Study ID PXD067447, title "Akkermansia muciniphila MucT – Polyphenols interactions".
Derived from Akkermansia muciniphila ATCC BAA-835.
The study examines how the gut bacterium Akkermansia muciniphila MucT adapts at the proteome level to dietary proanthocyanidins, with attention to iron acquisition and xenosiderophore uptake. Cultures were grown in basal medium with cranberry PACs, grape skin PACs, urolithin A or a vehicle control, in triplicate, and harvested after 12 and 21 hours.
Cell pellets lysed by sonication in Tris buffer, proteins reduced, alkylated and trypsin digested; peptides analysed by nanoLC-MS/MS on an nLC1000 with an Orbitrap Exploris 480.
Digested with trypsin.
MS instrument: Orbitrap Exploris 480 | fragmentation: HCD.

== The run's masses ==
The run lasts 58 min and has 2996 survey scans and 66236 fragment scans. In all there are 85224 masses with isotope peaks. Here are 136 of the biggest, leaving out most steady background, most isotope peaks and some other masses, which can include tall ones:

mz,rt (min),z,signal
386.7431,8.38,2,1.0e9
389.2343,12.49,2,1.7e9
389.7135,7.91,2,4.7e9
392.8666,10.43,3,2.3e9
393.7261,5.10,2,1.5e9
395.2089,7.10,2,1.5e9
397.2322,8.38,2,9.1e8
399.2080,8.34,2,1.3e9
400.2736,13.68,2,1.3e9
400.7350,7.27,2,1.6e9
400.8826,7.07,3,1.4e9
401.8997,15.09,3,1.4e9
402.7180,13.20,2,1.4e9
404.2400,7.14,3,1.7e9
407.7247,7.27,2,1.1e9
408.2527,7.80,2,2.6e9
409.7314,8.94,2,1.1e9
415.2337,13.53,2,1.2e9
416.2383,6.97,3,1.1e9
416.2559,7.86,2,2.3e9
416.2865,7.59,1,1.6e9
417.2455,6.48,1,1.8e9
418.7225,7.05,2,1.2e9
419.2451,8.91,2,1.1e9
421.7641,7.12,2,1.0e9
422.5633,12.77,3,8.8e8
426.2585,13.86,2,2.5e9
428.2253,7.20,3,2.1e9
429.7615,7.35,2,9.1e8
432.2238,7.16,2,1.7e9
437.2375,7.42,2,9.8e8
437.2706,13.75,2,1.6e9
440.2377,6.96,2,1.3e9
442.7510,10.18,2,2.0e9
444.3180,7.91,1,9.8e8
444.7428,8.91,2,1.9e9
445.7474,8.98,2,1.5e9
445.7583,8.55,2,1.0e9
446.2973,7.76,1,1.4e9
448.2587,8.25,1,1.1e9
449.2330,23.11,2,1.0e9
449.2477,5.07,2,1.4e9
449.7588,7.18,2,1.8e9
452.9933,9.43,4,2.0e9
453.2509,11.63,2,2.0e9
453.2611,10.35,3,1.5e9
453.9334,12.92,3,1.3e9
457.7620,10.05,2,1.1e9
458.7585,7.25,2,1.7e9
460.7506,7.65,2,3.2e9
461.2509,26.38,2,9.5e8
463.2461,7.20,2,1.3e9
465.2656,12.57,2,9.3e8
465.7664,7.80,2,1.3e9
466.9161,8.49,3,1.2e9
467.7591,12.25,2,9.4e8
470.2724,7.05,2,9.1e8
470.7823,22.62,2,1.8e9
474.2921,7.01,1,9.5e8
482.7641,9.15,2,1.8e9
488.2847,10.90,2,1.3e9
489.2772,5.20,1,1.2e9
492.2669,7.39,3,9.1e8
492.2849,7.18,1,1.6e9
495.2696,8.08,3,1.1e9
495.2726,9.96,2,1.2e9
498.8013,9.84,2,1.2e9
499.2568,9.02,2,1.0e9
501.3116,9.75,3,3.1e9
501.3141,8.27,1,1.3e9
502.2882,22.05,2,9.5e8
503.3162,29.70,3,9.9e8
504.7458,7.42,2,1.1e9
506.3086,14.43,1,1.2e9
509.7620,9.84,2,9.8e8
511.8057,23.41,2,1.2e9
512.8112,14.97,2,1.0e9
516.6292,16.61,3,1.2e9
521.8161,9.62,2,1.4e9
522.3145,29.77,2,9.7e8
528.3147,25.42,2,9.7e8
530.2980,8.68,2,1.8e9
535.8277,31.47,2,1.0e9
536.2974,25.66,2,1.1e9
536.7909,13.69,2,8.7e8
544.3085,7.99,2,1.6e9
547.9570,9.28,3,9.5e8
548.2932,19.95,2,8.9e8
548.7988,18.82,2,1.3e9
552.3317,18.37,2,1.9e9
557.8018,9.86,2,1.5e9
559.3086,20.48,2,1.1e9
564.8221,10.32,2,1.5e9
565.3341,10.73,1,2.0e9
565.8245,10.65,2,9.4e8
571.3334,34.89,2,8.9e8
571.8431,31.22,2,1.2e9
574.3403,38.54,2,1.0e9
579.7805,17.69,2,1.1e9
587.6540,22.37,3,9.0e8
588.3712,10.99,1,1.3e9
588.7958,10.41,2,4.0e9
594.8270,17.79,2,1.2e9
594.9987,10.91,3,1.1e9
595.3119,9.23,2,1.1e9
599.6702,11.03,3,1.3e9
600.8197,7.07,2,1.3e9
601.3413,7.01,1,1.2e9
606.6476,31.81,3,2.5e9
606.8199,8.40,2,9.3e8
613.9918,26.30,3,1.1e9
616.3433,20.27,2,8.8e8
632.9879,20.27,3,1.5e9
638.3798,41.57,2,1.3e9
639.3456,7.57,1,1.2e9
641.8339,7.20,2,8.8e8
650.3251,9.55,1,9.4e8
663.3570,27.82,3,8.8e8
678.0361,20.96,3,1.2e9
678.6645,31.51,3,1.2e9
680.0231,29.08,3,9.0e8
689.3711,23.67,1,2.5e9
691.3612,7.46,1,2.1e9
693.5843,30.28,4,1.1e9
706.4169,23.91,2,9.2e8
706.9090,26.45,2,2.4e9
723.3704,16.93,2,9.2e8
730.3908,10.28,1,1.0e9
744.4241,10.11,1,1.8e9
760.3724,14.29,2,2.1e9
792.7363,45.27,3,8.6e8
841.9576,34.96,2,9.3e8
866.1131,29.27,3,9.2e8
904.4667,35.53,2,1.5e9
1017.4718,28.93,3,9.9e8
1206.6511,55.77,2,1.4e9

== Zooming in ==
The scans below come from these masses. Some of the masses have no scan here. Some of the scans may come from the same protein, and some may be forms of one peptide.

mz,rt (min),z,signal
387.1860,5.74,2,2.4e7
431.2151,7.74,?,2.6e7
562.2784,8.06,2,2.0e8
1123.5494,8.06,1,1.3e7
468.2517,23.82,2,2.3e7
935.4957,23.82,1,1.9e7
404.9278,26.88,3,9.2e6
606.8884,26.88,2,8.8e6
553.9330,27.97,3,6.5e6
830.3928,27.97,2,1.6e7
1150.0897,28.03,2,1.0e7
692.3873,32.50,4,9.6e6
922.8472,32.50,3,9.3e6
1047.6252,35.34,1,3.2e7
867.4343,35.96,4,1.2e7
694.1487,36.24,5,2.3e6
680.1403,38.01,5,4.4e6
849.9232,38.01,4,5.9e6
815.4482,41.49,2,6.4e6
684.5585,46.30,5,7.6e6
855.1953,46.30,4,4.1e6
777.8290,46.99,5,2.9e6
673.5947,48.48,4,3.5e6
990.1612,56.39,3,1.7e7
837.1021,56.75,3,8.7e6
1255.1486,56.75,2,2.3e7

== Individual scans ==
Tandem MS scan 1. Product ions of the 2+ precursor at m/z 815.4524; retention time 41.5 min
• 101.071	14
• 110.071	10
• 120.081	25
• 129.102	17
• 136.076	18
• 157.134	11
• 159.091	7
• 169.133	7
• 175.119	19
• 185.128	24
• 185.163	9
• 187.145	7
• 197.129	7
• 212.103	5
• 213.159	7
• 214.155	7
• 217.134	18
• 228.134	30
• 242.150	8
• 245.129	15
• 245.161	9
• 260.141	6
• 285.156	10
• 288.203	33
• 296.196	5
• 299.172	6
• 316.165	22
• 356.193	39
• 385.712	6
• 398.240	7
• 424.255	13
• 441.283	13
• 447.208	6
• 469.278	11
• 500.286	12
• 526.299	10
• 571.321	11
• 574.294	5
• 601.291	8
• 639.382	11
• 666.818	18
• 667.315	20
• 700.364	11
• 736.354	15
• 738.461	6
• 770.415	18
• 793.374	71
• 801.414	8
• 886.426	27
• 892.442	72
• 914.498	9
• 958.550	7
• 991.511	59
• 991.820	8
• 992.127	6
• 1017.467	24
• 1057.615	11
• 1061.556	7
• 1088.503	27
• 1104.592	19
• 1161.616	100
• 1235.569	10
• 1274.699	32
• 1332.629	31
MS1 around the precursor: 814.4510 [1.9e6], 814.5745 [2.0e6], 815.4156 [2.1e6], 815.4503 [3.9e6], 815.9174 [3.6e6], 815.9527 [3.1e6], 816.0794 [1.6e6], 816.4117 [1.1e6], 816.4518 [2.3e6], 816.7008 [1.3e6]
Top hit: AGVQIGLVVGGGNFWR (0.90)
Ions assigned: [(101.07, "a2"), (120.08, "imm F"), (159.09, "imm W"), (175.12, "y1"), (185.16, "internal LV-CO"), (213.16, "internal LV"), (214.16, "internal QI-CO"), (228.13, "b3"), (242.15, "internal QI"), (285.16, "internal GVQ"), (299.17, "internal QIG"), (356.19, "b4"), (398.24, "internal GVQI"), (441.28, "a5"), (469.28, "b5"), (526.30, "b6"), (639.38, "b7"), (736.35, "y6"), (793.37, "y7"), (892.44, "y8"), (991.51, "y9"), (1104.59, "y10"), (1161.62, "y11"), (1274.70, "y12")]

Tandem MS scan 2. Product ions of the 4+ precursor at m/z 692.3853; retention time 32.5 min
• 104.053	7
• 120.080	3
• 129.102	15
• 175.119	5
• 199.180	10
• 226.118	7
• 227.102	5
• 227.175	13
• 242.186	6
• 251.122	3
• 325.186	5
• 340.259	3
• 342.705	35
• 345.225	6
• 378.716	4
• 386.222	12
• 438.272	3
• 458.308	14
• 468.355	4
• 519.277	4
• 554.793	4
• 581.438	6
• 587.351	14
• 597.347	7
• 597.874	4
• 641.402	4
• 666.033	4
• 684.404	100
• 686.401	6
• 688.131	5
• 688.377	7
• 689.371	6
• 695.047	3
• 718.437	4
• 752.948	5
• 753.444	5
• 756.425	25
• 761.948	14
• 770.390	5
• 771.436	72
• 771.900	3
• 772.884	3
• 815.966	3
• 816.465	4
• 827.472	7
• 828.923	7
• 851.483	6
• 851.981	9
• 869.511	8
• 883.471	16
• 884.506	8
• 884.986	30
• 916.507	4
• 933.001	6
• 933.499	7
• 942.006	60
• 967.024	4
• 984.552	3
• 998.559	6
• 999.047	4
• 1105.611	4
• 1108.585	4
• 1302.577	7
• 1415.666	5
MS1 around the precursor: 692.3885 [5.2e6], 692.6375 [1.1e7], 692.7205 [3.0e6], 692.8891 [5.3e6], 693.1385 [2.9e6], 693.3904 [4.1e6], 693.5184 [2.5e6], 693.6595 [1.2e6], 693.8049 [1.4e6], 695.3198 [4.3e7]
Top hit: ILLKLSGEALRSPGSMDNISPEIVAR (0.99)
Ions assigned: [(104.05, "imm M"), (175.12, "y1"), (199.18, "a2"), (227.10, "internal PE"), (227.18, "b2"), (242.19, "internal LK"), (340.26, "b3"), (342.71, "y6++"), (345.23, "y3"), (386.22, "y7++"), (458.31, "y4"), (468.36, "b4"), (581.44, "b5"), (587.35, "y5"), (641.40, "b12++"), (666.03, "b19+++"), (684.40, "y6"), (688.13, "precursor-NH3++++"), (688.38, "precursor-NH3++++ M+1"), (695.05, "b20+++"), (718.44, "b14++"), (752.95, "b15-H2O++"), (753.44, "b15-NH3++"), (761.95, "b15++"), (771.44, "y7"), (827.47, "b16++"), (884.99, "b17++"), (933.00, "b18-H2O++"), (933.50, "b18-NH3++"), (942.01, "b18++"), (998.56, "y9")]

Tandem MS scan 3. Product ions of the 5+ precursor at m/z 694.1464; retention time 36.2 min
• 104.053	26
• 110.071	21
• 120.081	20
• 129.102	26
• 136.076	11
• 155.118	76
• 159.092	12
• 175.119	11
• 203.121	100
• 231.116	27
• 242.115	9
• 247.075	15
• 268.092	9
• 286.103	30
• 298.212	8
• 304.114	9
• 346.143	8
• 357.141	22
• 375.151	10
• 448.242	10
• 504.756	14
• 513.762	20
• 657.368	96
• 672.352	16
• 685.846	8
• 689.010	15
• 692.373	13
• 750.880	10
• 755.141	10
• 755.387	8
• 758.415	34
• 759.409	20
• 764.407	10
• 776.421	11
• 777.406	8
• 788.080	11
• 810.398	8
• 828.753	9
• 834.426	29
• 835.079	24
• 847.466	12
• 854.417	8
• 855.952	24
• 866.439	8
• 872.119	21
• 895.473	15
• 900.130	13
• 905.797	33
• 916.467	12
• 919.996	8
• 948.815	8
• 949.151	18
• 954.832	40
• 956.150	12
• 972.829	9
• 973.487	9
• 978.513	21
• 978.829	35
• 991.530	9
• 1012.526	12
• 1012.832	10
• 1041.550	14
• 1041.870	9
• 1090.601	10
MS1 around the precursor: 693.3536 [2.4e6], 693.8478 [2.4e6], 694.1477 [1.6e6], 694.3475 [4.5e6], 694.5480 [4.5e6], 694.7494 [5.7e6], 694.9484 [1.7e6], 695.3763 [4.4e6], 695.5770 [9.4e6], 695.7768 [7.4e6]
Top hit: VMDSTAFTLC[Propionamide]MDNKKPIIVFDMHTPGNITR (0.60) / other (0.40)
Ions assigned: [(104.05, "imm M"), (110.07, "imm H"), (120.08, "imm F"), (175.12, "y1"), (203.12, "a2"), (231.12, "b2"), (247.08, "internal MD"), (286.10, "internal DST-H2O"), (304.11, "internal DST"), (346.14, "b3"), (375.15, "internal DSTA"), (448.24, "y8++"), (504.76, "y9-H2O++"), (513.76, "y9++"), (657.37, "y6"), (750.88, "y13++"), (758.42, "y7"), (834.43, "y21+++"), (855.95, "y15++"), (872.12, "y22+++"), (895.47, "y8"), (905.80, "y23+++"), (920.00, "y16++"), (954.83, "y24+++")]

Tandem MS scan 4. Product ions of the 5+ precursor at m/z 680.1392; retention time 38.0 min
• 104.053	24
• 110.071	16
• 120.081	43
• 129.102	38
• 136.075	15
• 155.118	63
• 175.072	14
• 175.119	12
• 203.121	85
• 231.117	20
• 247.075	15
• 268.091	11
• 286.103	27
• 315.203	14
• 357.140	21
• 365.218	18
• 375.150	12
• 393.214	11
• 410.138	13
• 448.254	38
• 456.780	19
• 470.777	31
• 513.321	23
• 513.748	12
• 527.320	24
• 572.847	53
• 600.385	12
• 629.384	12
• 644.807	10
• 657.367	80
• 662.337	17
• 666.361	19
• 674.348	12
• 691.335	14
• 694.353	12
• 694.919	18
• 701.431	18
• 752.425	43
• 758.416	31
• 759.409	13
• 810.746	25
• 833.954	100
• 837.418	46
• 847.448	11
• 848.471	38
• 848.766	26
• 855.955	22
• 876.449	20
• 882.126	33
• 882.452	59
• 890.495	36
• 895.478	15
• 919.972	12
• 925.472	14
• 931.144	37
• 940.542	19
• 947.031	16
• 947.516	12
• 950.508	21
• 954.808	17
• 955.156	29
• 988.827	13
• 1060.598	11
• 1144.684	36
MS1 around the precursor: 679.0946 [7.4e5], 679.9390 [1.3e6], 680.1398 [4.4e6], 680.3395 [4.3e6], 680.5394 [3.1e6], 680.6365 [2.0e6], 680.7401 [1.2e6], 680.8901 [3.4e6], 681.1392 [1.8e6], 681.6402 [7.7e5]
Top hit: VMDSTAFTLCMDNKKPIIVFDMHTPGNITR isolated at M+1 (0.85) / other (0.15)
Ions assigned: [(104.05, "imm M"), (110.07, "imm H"), (120.08, "imm F"), (175.12, "y1"), (203.12, "a2"), (231.12, "b2"), (375.15, "internal DSTA"), (644.81, "y11++"), (657.37, "y6"), (694.35, "y12++"), (758.42, "y7"), (810.75, "y21+++"), (847.45, "y15-NH3++"), (855.96, "y15++"), (882.13, "y23+++"), (895.48, "y8"), (931.14, "y24+++"), (954.81, "y25+++")]

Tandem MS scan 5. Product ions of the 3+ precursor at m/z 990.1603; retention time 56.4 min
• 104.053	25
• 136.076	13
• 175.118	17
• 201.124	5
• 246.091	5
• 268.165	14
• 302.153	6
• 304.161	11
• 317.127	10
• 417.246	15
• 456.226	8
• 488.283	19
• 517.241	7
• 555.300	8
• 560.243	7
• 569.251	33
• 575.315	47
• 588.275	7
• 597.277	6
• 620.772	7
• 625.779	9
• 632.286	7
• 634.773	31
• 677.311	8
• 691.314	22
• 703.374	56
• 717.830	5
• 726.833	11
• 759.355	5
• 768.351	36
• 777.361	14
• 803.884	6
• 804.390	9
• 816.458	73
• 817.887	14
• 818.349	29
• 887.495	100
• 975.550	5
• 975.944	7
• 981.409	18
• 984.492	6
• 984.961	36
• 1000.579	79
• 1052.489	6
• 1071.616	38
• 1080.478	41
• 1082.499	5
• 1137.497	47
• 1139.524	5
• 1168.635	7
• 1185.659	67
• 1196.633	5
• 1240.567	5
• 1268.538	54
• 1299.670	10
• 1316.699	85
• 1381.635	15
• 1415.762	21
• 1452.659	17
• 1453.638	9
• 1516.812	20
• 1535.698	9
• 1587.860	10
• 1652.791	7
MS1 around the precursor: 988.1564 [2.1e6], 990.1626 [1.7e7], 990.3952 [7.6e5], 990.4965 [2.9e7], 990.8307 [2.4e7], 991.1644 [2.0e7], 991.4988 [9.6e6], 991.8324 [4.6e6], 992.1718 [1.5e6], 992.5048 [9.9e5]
Top hit: GMDRATADYVGMLATVMNALALQSALER (0.99)
Ions assigned: [(104.05, "imm M"), (136.08, "imm Y"), (175.12, "y1"), (201.12, "internal TV"), (246.09, "internal MN"), (302.15, "internal GML"), (304.16, "y2"), (317.13, "internal MNA"), (417.25, "y3"), (488.28, "y4"), (560.24, "b11-H2O++"), (569.25, "b11++"), (575.32, "y5"), (632.29, "b6"), (634.77, "b12++"), (691.31, "b13++"), (703.37, "y6"), (717.83, "b14-H2O++"), (726.83, "b14++"), (768.35, "b15-H2O++"), (777.36, "b15++"), (816.46, "y7"), (817.89, "b16-H2O++"), (818.35, "b8"), (887.50, "y8"), (975.94, "b19-H2O++"), (981.41, "b9"), (984.49, "precursor-NH3+++"), (984.96, "b19++"), (1000.58, "y9"), (1052.49, "a10"), (1071.62, "y10"), (1080.48, "b10"), (1137.50, "b11"), (1168.64, "y11-NH3"), (1185.66, "y11"), (1268.54, "b12"), (1299.67, "y12-NH3"), (1316.70, "y12"), (1381.64, "b13"), (1415.76, "y13"), (1452.66, "b14"), (1516.81, "y14"), (1535.70, "b15-H2O"), (1587.86, "y15"), (1652.79, "b16")]

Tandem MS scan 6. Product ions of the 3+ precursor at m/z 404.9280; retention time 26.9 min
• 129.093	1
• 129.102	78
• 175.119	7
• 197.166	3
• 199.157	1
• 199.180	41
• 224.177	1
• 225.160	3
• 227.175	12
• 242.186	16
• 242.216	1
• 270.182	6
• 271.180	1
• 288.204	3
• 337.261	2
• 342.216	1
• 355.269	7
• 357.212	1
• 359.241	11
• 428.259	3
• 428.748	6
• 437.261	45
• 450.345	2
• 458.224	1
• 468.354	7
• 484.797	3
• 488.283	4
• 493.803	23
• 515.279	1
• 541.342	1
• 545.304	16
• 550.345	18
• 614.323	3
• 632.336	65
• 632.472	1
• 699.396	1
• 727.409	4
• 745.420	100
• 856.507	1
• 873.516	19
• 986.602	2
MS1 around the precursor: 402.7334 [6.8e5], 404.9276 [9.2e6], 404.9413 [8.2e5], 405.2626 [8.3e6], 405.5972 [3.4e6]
Against scan 2, this peptide measures about 1553.75 Da lighter. Recurring here: scan 2's b2, b4 and y1.
Top hit: ILLKLSGEALR (0.99)
Ions assigned: [(175.12, "y1"), (199.18, "a2"), (227.18, "b2"), (242.19, "internal LK"), (271.18, "y2-NH3"), (288.20, "y2"), (342.22, "y3-NH3"), (355.27, "internal LLK"), (359.24, "y3"), (428.26, "y8-H2O++"), (428.75, "y8-NH3++"), (437.26, "y8++"), (450.35, "b4-H2O"), (468.35, "b4"), (484.80, "y9-H2O++"), (488.28, "y4"), (493.80, "y9++"), (541.34, "y10-H2O++"), (545.30, "y5"), (550.35, "y10++"), (614.32, "y6-H2O"), (632.34, "y6"), (727.41, "y7-H2O"), (745.42, "y7"), (873.52, "y8"), (986.60, "y9")]

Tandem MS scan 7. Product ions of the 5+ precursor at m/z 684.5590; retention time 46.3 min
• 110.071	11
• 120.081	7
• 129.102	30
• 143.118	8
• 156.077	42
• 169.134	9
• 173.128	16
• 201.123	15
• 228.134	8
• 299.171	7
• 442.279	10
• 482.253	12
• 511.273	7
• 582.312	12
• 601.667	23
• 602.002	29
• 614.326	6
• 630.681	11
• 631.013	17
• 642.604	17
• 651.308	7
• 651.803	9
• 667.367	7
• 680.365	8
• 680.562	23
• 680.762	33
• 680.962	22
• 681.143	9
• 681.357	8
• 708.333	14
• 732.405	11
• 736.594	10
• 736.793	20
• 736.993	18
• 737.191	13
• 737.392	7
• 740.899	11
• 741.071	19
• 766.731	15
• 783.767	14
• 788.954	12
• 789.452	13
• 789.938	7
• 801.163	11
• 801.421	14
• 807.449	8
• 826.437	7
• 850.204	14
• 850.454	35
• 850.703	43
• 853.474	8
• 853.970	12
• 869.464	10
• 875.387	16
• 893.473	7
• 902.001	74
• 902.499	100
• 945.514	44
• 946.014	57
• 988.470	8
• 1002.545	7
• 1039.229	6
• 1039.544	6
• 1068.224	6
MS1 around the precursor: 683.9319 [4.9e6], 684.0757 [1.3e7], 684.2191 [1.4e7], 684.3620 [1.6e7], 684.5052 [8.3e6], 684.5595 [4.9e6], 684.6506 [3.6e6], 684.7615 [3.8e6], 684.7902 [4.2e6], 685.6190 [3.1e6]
Top hit: LSGEALRSPGSMDNISPEIVARIAEEIAQAHR isolated at M+1 (0.90)
Ions assigned: [(110.07, "imm H"), (173.13, "a2"), (201.12, "b2"), (511.27, "y4"), (582.31, "y5"), (601.67, "y16+++"), (602.00, "y16+++ M+1"), (630.68, "y17+++"), (631.01, "y17+++ M+1"), (651.31, "b13++"), (680.76, "precursor-H2O^5"), (680.96, "precursor-NH3^5"), (708.33, "b14++"), (732.41, "y13++"), (788.95, "y14++"), (789.45, "y14++ M+1"), (853.47, "y15++"), (853.97, "y15++ M+1"), (893.47, "b9-H2O"), (902.00, "y16++"), (902.50, "y16++ M+1"), (945.51, "y17++"), (946.01, "y17++ M+1")]

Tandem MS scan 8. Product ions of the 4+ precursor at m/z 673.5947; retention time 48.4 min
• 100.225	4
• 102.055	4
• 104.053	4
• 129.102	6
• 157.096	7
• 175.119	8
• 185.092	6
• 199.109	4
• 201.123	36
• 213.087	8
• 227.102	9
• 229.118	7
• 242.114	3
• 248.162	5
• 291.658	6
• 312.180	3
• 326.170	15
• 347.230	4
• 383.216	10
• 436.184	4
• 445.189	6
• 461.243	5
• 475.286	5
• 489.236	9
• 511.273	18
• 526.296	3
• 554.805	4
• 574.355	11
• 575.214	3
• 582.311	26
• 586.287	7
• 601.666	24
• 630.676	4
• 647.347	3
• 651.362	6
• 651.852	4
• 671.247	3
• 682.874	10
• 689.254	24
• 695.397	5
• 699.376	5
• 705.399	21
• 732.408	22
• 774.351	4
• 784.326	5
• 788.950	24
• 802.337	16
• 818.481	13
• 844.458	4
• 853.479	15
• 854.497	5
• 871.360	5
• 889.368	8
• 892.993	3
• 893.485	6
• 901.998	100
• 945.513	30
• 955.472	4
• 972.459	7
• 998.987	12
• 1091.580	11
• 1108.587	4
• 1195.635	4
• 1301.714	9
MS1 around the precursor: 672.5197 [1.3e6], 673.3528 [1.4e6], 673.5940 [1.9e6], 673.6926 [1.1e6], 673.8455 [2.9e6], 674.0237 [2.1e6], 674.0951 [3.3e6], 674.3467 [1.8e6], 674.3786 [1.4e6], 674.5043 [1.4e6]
Top hit: SPGSMDNISPEIVARIAEEIAQAHR (0.98)
Ions assigned: [(102.06, "imm E"), (104.05, "imm M"), (157.10, "a2"), (175.12, "y1"), (185.09, "b2"), (199.11, "internal PE-CO"), (201.12, "internal IS"), (227.10, "internal PE"), (242.11, "b3"), (291.66, "y5++"), (312.18, "y2"), (383.22, "y3"), (511.27, "y4"), (526.30, "y14+++"), (575.21, "b6"), (582.31, "y5"), (601.67, "y16+++"), (630.68, "y17+++"), (647.35, "y11++"), (671.25, "b7-H2O"), (682.87, "y12++"), (689.25, "b7"), (695.40, "y6"), (732.41, "y13++"), (774.35, "a8"), (784.33, "b8-H2O"), (788.95, "y14++"), (802.34, "b8"), (844.46, "y15-H2O++"), (853.48, "y15++"), (871.36, "b9-H2O"), (889.37, "b9"), (892.99, "y16-H2O++"), (893.49, "y16-NH3++"), (902.00, "y16++"), (945.51, "y17++"), (998.99, "b19++")]
Probably mixed in: DIPDIYPIGSEIMVQVTK (3+), giving b2 229.12, y2 248.16, b3 326.17, y3 347.23, y4 475.29, y5 574.36, y6 705.40, y7 818.48, y10 1091.58, y12 1301.71

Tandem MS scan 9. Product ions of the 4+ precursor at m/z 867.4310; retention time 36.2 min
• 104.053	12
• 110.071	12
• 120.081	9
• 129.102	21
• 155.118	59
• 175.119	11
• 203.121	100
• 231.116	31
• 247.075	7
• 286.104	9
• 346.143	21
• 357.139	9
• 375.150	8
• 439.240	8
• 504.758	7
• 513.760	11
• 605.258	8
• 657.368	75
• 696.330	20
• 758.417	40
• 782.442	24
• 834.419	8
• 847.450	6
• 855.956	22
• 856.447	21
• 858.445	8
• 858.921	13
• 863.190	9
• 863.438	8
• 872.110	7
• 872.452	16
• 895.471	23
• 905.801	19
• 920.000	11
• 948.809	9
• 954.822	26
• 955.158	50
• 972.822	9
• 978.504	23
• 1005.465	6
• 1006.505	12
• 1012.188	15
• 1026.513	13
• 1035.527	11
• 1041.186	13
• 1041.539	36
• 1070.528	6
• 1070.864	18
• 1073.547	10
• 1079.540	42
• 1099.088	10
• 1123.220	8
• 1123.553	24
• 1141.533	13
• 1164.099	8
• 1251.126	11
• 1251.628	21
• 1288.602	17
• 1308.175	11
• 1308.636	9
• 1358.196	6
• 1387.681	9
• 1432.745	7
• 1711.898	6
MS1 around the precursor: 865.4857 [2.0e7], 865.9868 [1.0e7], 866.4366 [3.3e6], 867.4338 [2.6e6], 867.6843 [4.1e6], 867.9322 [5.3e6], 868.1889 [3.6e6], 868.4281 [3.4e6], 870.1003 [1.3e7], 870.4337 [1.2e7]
Top hit: VMDSTAFTLC[Propionamide]MDNKKPIIVFDMHTPGNITR (0.90)
Ions assigned: [(104.05, "imm M"), (110.07, "imm H"), (120.08, "imm F"), (175.12, "y1"), (203.12, "a2"), (231.12, "b2"), (247.08, "internal MD"), (346.14, "b3"), (375.15, "internal DSTA"), (439.24, "y8-H2O++"), (504.76, "y9-H2O++"), (513.76, "y9++"), (605.26, "b6"), (657.37, "y6"), (758.42, "y7"), (834.42, "y21+++"), (847.45, "y15-NH3++"), (855.96, "y15++"), (872.11, "y22+++"), (895.47, "y8"), (905.80, "y23+++"), (920.00, "y16++"), (954.82, "y24+++"), (955.16, "y24+++ M+1"), (978.50, "y25+++"), (1012.19, "y26+++"), (1026.51, "y9"), (1041.19, "y27+++"), (1079.54, "y28+++"), (1123.22, "y29+++"), (1123.55, "y29+++ M+1"), (1141.53, "y10"), (1164.10, "y20++"), (1251.13, "y21++"), (1251.63, "y21++ M+1"), (1288.60, "y11"), (1358.20, "y23++"), (1387.68, "y12")]

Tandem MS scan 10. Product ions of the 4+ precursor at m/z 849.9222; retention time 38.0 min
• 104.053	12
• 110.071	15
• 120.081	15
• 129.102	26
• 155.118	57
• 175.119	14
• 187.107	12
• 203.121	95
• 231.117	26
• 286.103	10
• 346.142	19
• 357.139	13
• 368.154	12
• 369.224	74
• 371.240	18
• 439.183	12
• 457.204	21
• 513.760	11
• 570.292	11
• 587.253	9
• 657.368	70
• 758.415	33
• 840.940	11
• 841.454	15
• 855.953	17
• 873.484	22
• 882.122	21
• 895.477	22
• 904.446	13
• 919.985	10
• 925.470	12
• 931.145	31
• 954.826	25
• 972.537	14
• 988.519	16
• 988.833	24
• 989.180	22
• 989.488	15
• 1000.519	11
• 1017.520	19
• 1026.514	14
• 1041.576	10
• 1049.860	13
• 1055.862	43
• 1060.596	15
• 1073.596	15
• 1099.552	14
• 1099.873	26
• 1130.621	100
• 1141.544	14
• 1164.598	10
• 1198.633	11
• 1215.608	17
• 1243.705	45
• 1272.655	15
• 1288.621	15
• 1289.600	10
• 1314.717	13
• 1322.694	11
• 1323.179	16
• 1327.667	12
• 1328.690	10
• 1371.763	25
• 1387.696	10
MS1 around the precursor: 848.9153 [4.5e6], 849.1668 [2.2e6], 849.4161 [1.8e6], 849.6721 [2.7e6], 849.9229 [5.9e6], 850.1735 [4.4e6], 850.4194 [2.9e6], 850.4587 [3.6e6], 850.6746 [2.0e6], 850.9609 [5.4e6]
Top hit: VMDSTAFTLCMDN[Deamidated]KKPIIVFDMHTPGNITR (0.50) / VMDSTAFTLCMDNKKPIIVFDMHTPGNITR isolated at M+1 (0.40)
Ions assigned under the best match: [(104.05, "imm M"), (110.07, "imm H"), (120.08, "imm F"), (175.12, "y1"), (203.12, "a2"), (231.12, "b2"), (346.14, "b3"), (371.24, "y3-H2O"), (513.76, "y9++"), (587.25, "b6-H2O"), (657.37, "y6"), (758.42, "y7"), (855.95, "y15++"), (895.48, "y8"), (919.99, "y16++"), (988.83, "y26+++"), (1026.51, "y9"), (1041.58, "y18++"), (1099.87, "y29+++"), (1141.54, "y10"), (1164.60, "y20++"), (1272.66, "y22++"), (1288.62, "y11"), (1323.18, "y23++"), (1387.70, "y12")]

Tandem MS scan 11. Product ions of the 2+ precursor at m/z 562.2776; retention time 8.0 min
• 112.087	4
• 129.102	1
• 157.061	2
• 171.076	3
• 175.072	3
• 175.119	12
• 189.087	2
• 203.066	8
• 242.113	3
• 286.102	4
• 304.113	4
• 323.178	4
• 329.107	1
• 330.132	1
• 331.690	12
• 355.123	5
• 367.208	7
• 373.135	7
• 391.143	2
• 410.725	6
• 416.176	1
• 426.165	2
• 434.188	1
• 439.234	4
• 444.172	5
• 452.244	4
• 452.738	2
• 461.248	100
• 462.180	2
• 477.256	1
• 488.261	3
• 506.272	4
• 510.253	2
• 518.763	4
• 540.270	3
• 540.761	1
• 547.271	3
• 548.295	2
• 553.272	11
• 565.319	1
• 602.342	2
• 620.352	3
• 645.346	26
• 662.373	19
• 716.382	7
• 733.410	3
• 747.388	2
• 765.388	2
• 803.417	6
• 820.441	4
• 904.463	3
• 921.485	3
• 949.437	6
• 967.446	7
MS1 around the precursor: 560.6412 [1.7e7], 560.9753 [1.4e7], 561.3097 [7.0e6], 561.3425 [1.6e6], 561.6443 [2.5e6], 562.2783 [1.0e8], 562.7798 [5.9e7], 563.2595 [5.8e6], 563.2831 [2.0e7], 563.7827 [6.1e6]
Top hit: SDTSAPAYRR (0.99)
Ions assigned: [(112.09, "imm R-NH3"), (171.08, "internal TS-H2O"), (175.07, "a2"), (175.12, "y1"), (189.09, "internal TS"), (203.07, "b2"), (286.10, "b3-H2O"), (304.11, "b3"), (323.18, "y5-NH3++"), (331.69, "y5++"), (367.21, "y6++"), (373.14, "b4-H2O"), (391.14, "b4"), (410.73, "y7++"), (434.19, "a5"), (444.17, "b5-H2O"), (452.24, "y8-H2O++"), (452.74, "y8-NH3++"), (461.25, "y8++"), (462.18, "b5"), (477.26, "y3-NH3"), (488.26, "internal PAYR"), (510.25, "y9-NH3++"), (518.76, "y9++"), (548.30, "y4-NH3"), (553.27, "precursor-H2O++"), (565.32, "y4"), (645.35, "y5-NH3"), (662.37, "y5"), (716.38, "y6-NH3"), (733.41, "y6"), (803.42, "y7-NH3"), (820.44, "y7"), (904.46, "y8-NH3"), (921.49, "y8"), (949.44, "b9")]

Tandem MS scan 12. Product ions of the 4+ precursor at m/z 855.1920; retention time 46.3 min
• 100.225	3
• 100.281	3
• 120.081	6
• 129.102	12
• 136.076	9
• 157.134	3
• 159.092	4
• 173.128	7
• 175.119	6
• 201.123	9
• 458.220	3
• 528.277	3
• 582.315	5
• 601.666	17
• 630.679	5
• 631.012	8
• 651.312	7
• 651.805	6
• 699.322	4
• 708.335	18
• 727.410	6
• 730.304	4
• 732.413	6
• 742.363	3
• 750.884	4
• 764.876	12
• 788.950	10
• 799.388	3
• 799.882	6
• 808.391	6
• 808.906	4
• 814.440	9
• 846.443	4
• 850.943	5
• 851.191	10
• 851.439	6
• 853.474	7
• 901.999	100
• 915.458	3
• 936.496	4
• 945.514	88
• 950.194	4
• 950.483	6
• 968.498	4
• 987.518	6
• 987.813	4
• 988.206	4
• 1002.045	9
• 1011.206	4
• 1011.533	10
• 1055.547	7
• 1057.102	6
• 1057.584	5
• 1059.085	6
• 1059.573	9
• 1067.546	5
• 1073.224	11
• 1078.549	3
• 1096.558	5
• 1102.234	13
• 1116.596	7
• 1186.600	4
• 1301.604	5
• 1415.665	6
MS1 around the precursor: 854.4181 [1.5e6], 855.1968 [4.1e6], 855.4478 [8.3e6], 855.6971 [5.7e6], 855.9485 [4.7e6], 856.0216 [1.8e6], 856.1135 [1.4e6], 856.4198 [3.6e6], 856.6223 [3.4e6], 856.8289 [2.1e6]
Against scan 8, the neutral mass is about 726.39 Da heavier. Shared peaks include scan 8's y5, y13++, y14++, y15++, y16++, y16+++, y17++ and y17+++. Moved by the same mass: that scan's b3 to 968.50 (b10 here), b6 to 1301.60 (b13 here), b7 to 1415.67 (b14 here).
Top hit: LSGEALRSPGSMDNISPEIVARIAEEIAQAHR (0.99)
Ions assigned: [(173.13, "a2"), (175.12, "y1"), (201.12, "b2"), (458.22, "b5"), (528.28, "b11++"), (582.32, "y5"), (601.67, "y16+++"), (630.68, "y17+++"), (631.01, "y17+++ M+1"), (651.31, "b13++"), (699.32, "b14-H2O++"), (708.34, "b14++"), (727.41, "b7"), (732.41, "y13++"), (764.88, "b15++"), (788.95, "y14++"), (799.39, "b16-H2O++"), (799.88, "b16-NH3++"), (808.39, "b16++"), (814.44, "b8"), (850.94, "precursor-NH3++++"), (851.19, "precursor-NH3++++ M+1"), (851.44, "precursor-NH3++++ M+2"), (853.47, "y15++"), (902.00, "y16++"), (936.50, "y17-H2O++"), (945.51, "y17++"), (968.50, "b10"), (987.52, "y27+++"), (1002.05, "y18++"), (1011.21, "y28+++"), (1011.53, "y28+++ M+1"), (1055.55, "b11"), (1059.09, "y19++"), (1073.22, "y30+++"), (1102.23, "y31+++"), (1116.60, "y20++"), (1186.60, "b12"), (1301.60, "b13"), (1415.67, "b14")]

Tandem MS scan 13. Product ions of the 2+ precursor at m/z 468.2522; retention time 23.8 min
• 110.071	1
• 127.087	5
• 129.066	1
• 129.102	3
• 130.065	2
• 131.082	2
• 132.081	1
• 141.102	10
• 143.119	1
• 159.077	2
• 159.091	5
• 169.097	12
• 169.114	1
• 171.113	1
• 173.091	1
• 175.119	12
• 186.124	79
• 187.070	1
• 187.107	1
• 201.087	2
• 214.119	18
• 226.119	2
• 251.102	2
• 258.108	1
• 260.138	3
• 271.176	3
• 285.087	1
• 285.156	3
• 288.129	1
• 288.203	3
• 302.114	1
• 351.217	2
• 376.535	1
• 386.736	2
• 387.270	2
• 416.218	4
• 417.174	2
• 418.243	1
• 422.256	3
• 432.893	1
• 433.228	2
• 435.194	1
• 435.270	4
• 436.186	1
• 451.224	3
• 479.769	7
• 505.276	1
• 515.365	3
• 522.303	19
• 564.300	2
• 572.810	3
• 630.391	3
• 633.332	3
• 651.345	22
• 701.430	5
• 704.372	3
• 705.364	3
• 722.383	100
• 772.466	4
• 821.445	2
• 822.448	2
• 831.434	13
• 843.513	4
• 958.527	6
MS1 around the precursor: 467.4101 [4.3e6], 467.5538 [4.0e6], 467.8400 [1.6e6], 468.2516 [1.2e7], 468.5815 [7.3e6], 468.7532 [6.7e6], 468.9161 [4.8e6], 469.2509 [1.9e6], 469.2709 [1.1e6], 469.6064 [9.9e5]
Top hit: NVAESFIR (0.99)
Ions assigned: [(143.12, "internal VA-CO"), (171.11, "internal VA"), (173.09, "internal AE-CO"), (175.12, "y1"), (186.12, "a2"), (201.09, "internal AE"), (214.12, "b2"), (271.18, "y2-NH3"), (285.16, "b3"), (288.20, "y2"), (418.24, "y3-NH3"), (435.27, "y3"), (505.28, "y4-NH3"), (522.30, "y4"), (633.33, "y5-H2O"), (651.35, "y5"), (704.37, "y6-H2O"), (722.38, "y6"), (821.45, "y7")]
Probably mixed in: ASTWDAAADKVIR (3+), giving b2 159.08, y3 387.27, y4 515.37, y5 630.39, y6 701.43, y7 772.47, y9 958.53

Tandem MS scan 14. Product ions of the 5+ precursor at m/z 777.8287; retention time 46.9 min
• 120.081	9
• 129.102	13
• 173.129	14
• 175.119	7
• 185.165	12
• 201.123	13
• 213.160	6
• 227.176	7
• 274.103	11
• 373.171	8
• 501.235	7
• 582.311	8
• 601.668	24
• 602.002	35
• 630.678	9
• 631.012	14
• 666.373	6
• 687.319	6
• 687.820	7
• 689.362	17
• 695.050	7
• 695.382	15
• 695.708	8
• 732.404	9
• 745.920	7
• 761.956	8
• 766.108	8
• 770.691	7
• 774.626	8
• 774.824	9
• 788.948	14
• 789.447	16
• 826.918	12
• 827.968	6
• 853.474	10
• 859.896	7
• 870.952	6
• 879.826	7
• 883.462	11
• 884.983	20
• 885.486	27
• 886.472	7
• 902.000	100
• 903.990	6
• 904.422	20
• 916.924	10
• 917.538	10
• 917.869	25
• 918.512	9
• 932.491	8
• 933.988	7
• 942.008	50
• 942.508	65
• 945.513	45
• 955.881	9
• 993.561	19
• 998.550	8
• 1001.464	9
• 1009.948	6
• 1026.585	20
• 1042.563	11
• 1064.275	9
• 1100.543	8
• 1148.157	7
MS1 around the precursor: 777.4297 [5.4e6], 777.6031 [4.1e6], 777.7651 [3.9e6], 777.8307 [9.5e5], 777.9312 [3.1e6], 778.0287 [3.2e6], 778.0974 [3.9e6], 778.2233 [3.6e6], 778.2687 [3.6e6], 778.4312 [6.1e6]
Relative to scan 12, the neutral mass is about 467.37 Da heavier. The peaks in common include scan 12's y5, y13++, y14++, y15++, y16++, y16+++, y17++ and y17+++. Shifted by that mass, divided by the ion's charge: that scan's b11++ to 761.96 (b15++ here), b13++ to 884.98 (b17++ here), b14++ to 942.01 (b18++ here), b15++ to 998.55 (b19++ here).
Top hit: ILLKLSGEALRSPGSMDNISPEIVARIAEEIAQAHR (0.90)
Ions assigned: [(175.12, "y1"), (227.18, "b2"), (274.10, "internal SGE"), (582.31, "y5"), (601.67, "y16+++"), (602.00, "y16+++ M+1"), (630.68, "y17+++"), (631.01, "y17+++ M+1"), (695.05, "b20+++"), (695.38, "b20+++ M+1"), (732.40, "y13++"), (761.96, "b15++"), (788.95, "y14++"), (789.45, "y14++ M+1"), (853.47, "y15++"), (884.98, "b17++"), (885.49, "b17++ M+1"), (902.00, "y16++"), (942.01, "b18++"), (942.51, "b18++ M+1"), (945.51, "y17++"), (998.55, "b19++")]

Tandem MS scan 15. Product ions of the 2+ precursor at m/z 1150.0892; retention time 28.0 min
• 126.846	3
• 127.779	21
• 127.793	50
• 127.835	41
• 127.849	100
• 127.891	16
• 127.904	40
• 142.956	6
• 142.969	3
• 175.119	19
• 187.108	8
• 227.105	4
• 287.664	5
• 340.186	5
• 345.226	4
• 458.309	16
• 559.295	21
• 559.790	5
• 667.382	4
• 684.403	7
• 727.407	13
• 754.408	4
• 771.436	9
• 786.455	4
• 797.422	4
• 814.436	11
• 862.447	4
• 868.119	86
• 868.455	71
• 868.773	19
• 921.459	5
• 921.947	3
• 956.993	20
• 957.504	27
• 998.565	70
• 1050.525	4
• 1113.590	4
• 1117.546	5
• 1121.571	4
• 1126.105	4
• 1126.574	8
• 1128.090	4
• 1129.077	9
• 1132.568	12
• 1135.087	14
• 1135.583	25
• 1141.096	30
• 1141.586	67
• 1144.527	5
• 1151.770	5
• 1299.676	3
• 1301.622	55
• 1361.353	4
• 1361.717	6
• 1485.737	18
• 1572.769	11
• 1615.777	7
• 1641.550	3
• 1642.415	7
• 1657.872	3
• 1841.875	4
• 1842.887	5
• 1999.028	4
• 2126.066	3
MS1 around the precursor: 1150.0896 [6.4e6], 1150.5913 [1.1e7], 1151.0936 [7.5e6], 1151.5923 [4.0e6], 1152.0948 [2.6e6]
Relative to scan 2, the neutral mass is about 467.35 Da lighter. Recurring here: scan 2's y1, y3, y4, y6, y7 and y9.
Top hit: LSGEALRSPGSMDNISPEIVAR (0.90)
Ions assigned: [(175.12, "y1"), (340.19, "internal PEI"), (345.23, "y3"), (458.31, "y4"), (667.38, "y6-NH3"), (684.40, "y6"), (727.41, "b7"), (754.41, "y7-NH3"), (771.44, "y7"), (797.42, "b8-NH3"), (814.44, "b8"), (956.99, "y18++"), (957.50, "y18++ M+1"), (998.57, "y9"), (1113.59, "y10"), (1141.10, "precursor-H2O++"), (1141.59, "precursor-NH3++"), (1301.62, "b13"), (1485.74, "y14"), (1572.77, "y15"), (1615.78, "b16"), (1841.88, "b18"), (1842.89, "b18 M+1")]

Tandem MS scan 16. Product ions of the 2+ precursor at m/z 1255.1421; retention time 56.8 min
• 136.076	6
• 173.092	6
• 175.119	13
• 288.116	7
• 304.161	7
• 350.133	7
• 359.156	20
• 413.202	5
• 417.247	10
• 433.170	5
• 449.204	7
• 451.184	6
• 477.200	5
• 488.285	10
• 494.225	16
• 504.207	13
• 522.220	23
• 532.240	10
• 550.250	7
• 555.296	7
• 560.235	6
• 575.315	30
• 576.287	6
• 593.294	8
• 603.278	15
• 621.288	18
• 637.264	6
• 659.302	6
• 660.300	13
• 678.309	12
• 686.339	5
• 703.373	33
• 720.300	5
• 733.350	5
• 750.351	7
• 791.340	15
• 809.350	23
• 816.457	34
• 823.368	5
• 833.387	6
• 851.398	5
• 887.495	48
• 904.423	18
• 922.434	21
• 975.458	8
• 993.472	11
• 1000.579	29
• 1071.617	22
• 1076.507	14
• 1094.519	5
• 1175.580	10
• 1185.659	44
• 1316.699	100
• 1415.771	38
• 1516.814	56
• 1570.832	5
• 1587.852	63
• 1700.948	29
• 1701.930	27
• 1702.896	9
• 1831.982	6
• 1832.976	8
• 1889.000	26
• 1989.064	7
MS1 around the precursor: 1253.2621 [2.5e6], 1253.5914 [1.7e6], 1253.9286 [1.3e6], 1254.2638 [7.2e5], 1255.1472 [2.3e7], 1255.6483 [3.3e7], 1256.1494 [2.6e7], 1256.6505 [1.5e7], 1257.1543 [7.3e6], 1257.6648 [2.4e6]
Against scan 5, this peptide measures about 459.19 Da lighter. The peaks in common include scan 5's y8, y9, y10, y11, y12, y13, y14 and y15. Moved by the same mass: scan 5's b6 to 173.09 (b2 here), b8 to 359.16 (b4 here), b9 to 522.22 (b5 here), b10 to 621.29 (b6 here), b11 to 678.31 (b7 here).
Top hit: ATADYVGMLATVMNALALQSALER (0.99)
Ions assigned: [(136.08, "imm Y"), (173.09, "b2"), (175.12, "y1"), (304.16, "y2"), (350.13, "internal ADY"), (359.16, "b4"), (417.25, "y3"), (449.20, "internal ADYV"), (451.18, "internal TADY"), (488.29, "y4"), (494.23, "a5"), (504.21, "b5-H2O"), (522.22, "b5"), (575.32, "y5"), (593.29, "a6"), (603.28, "b6-H2O"), (621.29, "b6"), (660.30, "b7-H2O"), (678.31, "b7"), (703.37, "y6"), (791.34, "b8-H2O"), (809.35, "b8"), (816.46, "y7"), (887.50, "y8"), (904.42, "b9-H2O"), (922.43, "b9"), (975.46, "b10-H2O"), (993.47, "b10"), (1000.58, "y9"), (1071.62, "y10"), (1076.51, "b11-H2O"), (1094.52, "b11"), (1175.58, "b12-H2O"), (1185.66, "y11"), (1316.70, "y12"), (1415.77, "y13"), (1516.81, "y14"), (1570.83, "y15-NH3"), (1587.85, "y15"), (1700.95, "y16"), (1831.98, "y17"), (1832.98, "y17 M+1"), (1889.00, "y18")]

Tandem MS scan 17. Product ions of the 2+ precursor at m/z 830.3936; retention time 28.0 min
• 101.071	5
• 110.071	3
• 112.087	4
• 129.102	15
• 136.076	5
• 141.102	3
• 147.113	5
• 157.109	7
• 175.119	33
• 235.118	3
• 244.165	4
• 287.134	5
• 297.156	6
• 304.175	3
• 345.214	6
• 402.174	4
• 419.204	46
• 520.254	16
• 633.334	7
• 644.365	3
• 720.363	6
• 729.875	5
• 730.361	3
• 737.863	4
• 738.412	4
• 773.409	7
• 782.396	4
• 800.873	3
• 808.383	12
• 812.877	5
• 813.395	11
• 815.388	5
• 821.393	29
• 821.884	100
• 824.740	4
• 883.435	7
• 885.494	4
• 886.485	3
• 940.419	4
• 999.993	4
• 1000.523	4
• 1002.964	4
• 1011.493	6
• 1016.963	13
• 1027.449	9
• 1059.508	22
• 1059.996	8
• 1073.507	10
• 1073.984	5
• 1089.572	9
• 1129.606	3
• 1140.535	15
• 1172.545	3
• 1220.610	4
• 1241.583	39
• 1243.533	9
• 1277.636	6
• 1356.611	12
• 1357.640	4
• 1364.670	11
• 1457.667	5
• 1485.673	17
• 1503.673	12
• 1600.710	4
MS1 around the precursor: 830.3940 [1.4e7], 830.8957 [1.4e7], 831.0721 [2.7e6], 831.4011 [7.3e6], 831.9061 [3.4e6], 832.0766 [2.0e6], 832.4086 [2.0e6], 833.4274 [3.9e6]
Top hit: RFDTISYQECLER (0.99)
Ions assigned: [(101.07, "imm Q"), (112.09, "imm R-NH3"), (136.08, "imm Y"), (157.11, "y1-H2O"), (175.12, "y1"), (287.13, "y2-NH3"), (304.18, "b2"), (402.17, "b3-NH3"), (419.20, "b3"), (520.25, "b4"), (633.33, "b5"), (720.36, "b6"), (821.39, "precursor-H2O++"), (821.88, "precursor-NH3++"), (883.44, "b7"), (940.42, "y7"), (1011.49, "b8"), (1027.45, "y8"), (1140.54, "b9"), (1241.58, "y10"), (1243.53, "b10"), (1356.61, "b11"), (1457.67, "a12"), (1485.67, "b12"), (1503.67, "y12")]

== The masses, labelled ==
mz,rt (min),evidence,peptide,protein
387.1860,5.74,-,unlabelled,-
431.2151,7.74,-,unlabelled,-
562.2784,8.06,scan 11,SDTSAPAYRR,pyrH
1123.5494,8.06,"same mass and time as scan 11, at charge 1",SDTSAPAYRR,pyrH
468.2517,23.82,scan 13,NVAESFIR,pyrH
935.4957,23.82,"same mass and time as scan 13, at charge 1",NVAESFIR,pyrH
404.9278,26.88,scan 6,ILLKLSGEALR,pyrH
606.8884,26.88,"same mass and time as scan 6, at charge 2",ILLKLSGEALR,pyrH
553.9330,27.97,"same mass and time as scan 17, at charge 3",RFDTISYQECLER,pyrH
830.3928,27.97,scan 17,RFDTISYQECLER,pyrH
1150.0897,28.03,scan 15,LSGEALRSPGSMDNISPEIVAR,pyrH
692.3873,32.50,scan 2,ILLKLSGEALRSPGSMDNISPEIVAR,pyrH
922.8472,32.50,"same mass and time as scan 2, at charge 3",ILLKLSGEALRSPGSMDNISPEIVAR,pyrH
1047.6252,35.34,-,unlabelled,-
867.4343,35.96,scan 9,VMDSTAFTLC[Propionamide]MDNKKPIIVFDMHTPGNITR,pyrH
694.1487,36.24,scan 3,VMDSTAFTLC[Propionamide]MDNKKPIIVFDMHTPGNITR (uncertain),"pyrH, if the peptide is right"
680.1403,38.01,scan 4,VMDSTAFTLCMDNKKPIIVFDMHTPGNITR isolated at M+1,pyrH
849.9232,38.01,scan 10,VMDSTAFTLCMDN[Deamidated]KKPIIVFDMHTPGNITR (uncertain),pyrH
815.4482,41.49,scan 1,AGVQIGLVVGGGNFWR,pyrH
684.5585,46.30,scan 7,LSGEALRSPGSMDNISPEIVARIAEEIAQAHR isolated at M+1,pyrH
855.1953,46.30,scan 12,LSGEALRSPGSMDNISPEIVARIAEEIAQAHR,pyrH
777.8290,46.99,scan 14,ILLKLSGEALRSPGSMDNISPEIVARIAEEIAQAHR,pyrH
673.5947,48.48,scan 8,SPGSMDNISPEIVARIAEEIAQAHR,pyrH
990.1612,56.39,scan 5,GMDRATADYVGMLATVMNALALQSALER,pyrH
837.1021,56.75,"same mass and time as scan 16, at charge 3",ATADYVGMLATVMNALALQSALER,pyrH
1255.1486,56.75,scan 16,ATADYVGMLATVMNALALQSALER,pyrH

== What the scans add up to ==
- Scans 1, 2, 4, 5, 6, 7, 8, 9, 10, 11, 12, 13, 14, 15, 16 and 17: 13 peptides of Uridylate kinase (pyrH, B2UKM0). These scans cover residues 2-63, 71-98, 113-120, 184-196 and 200-229 of its 241 residues. Scan 3 may belong here too.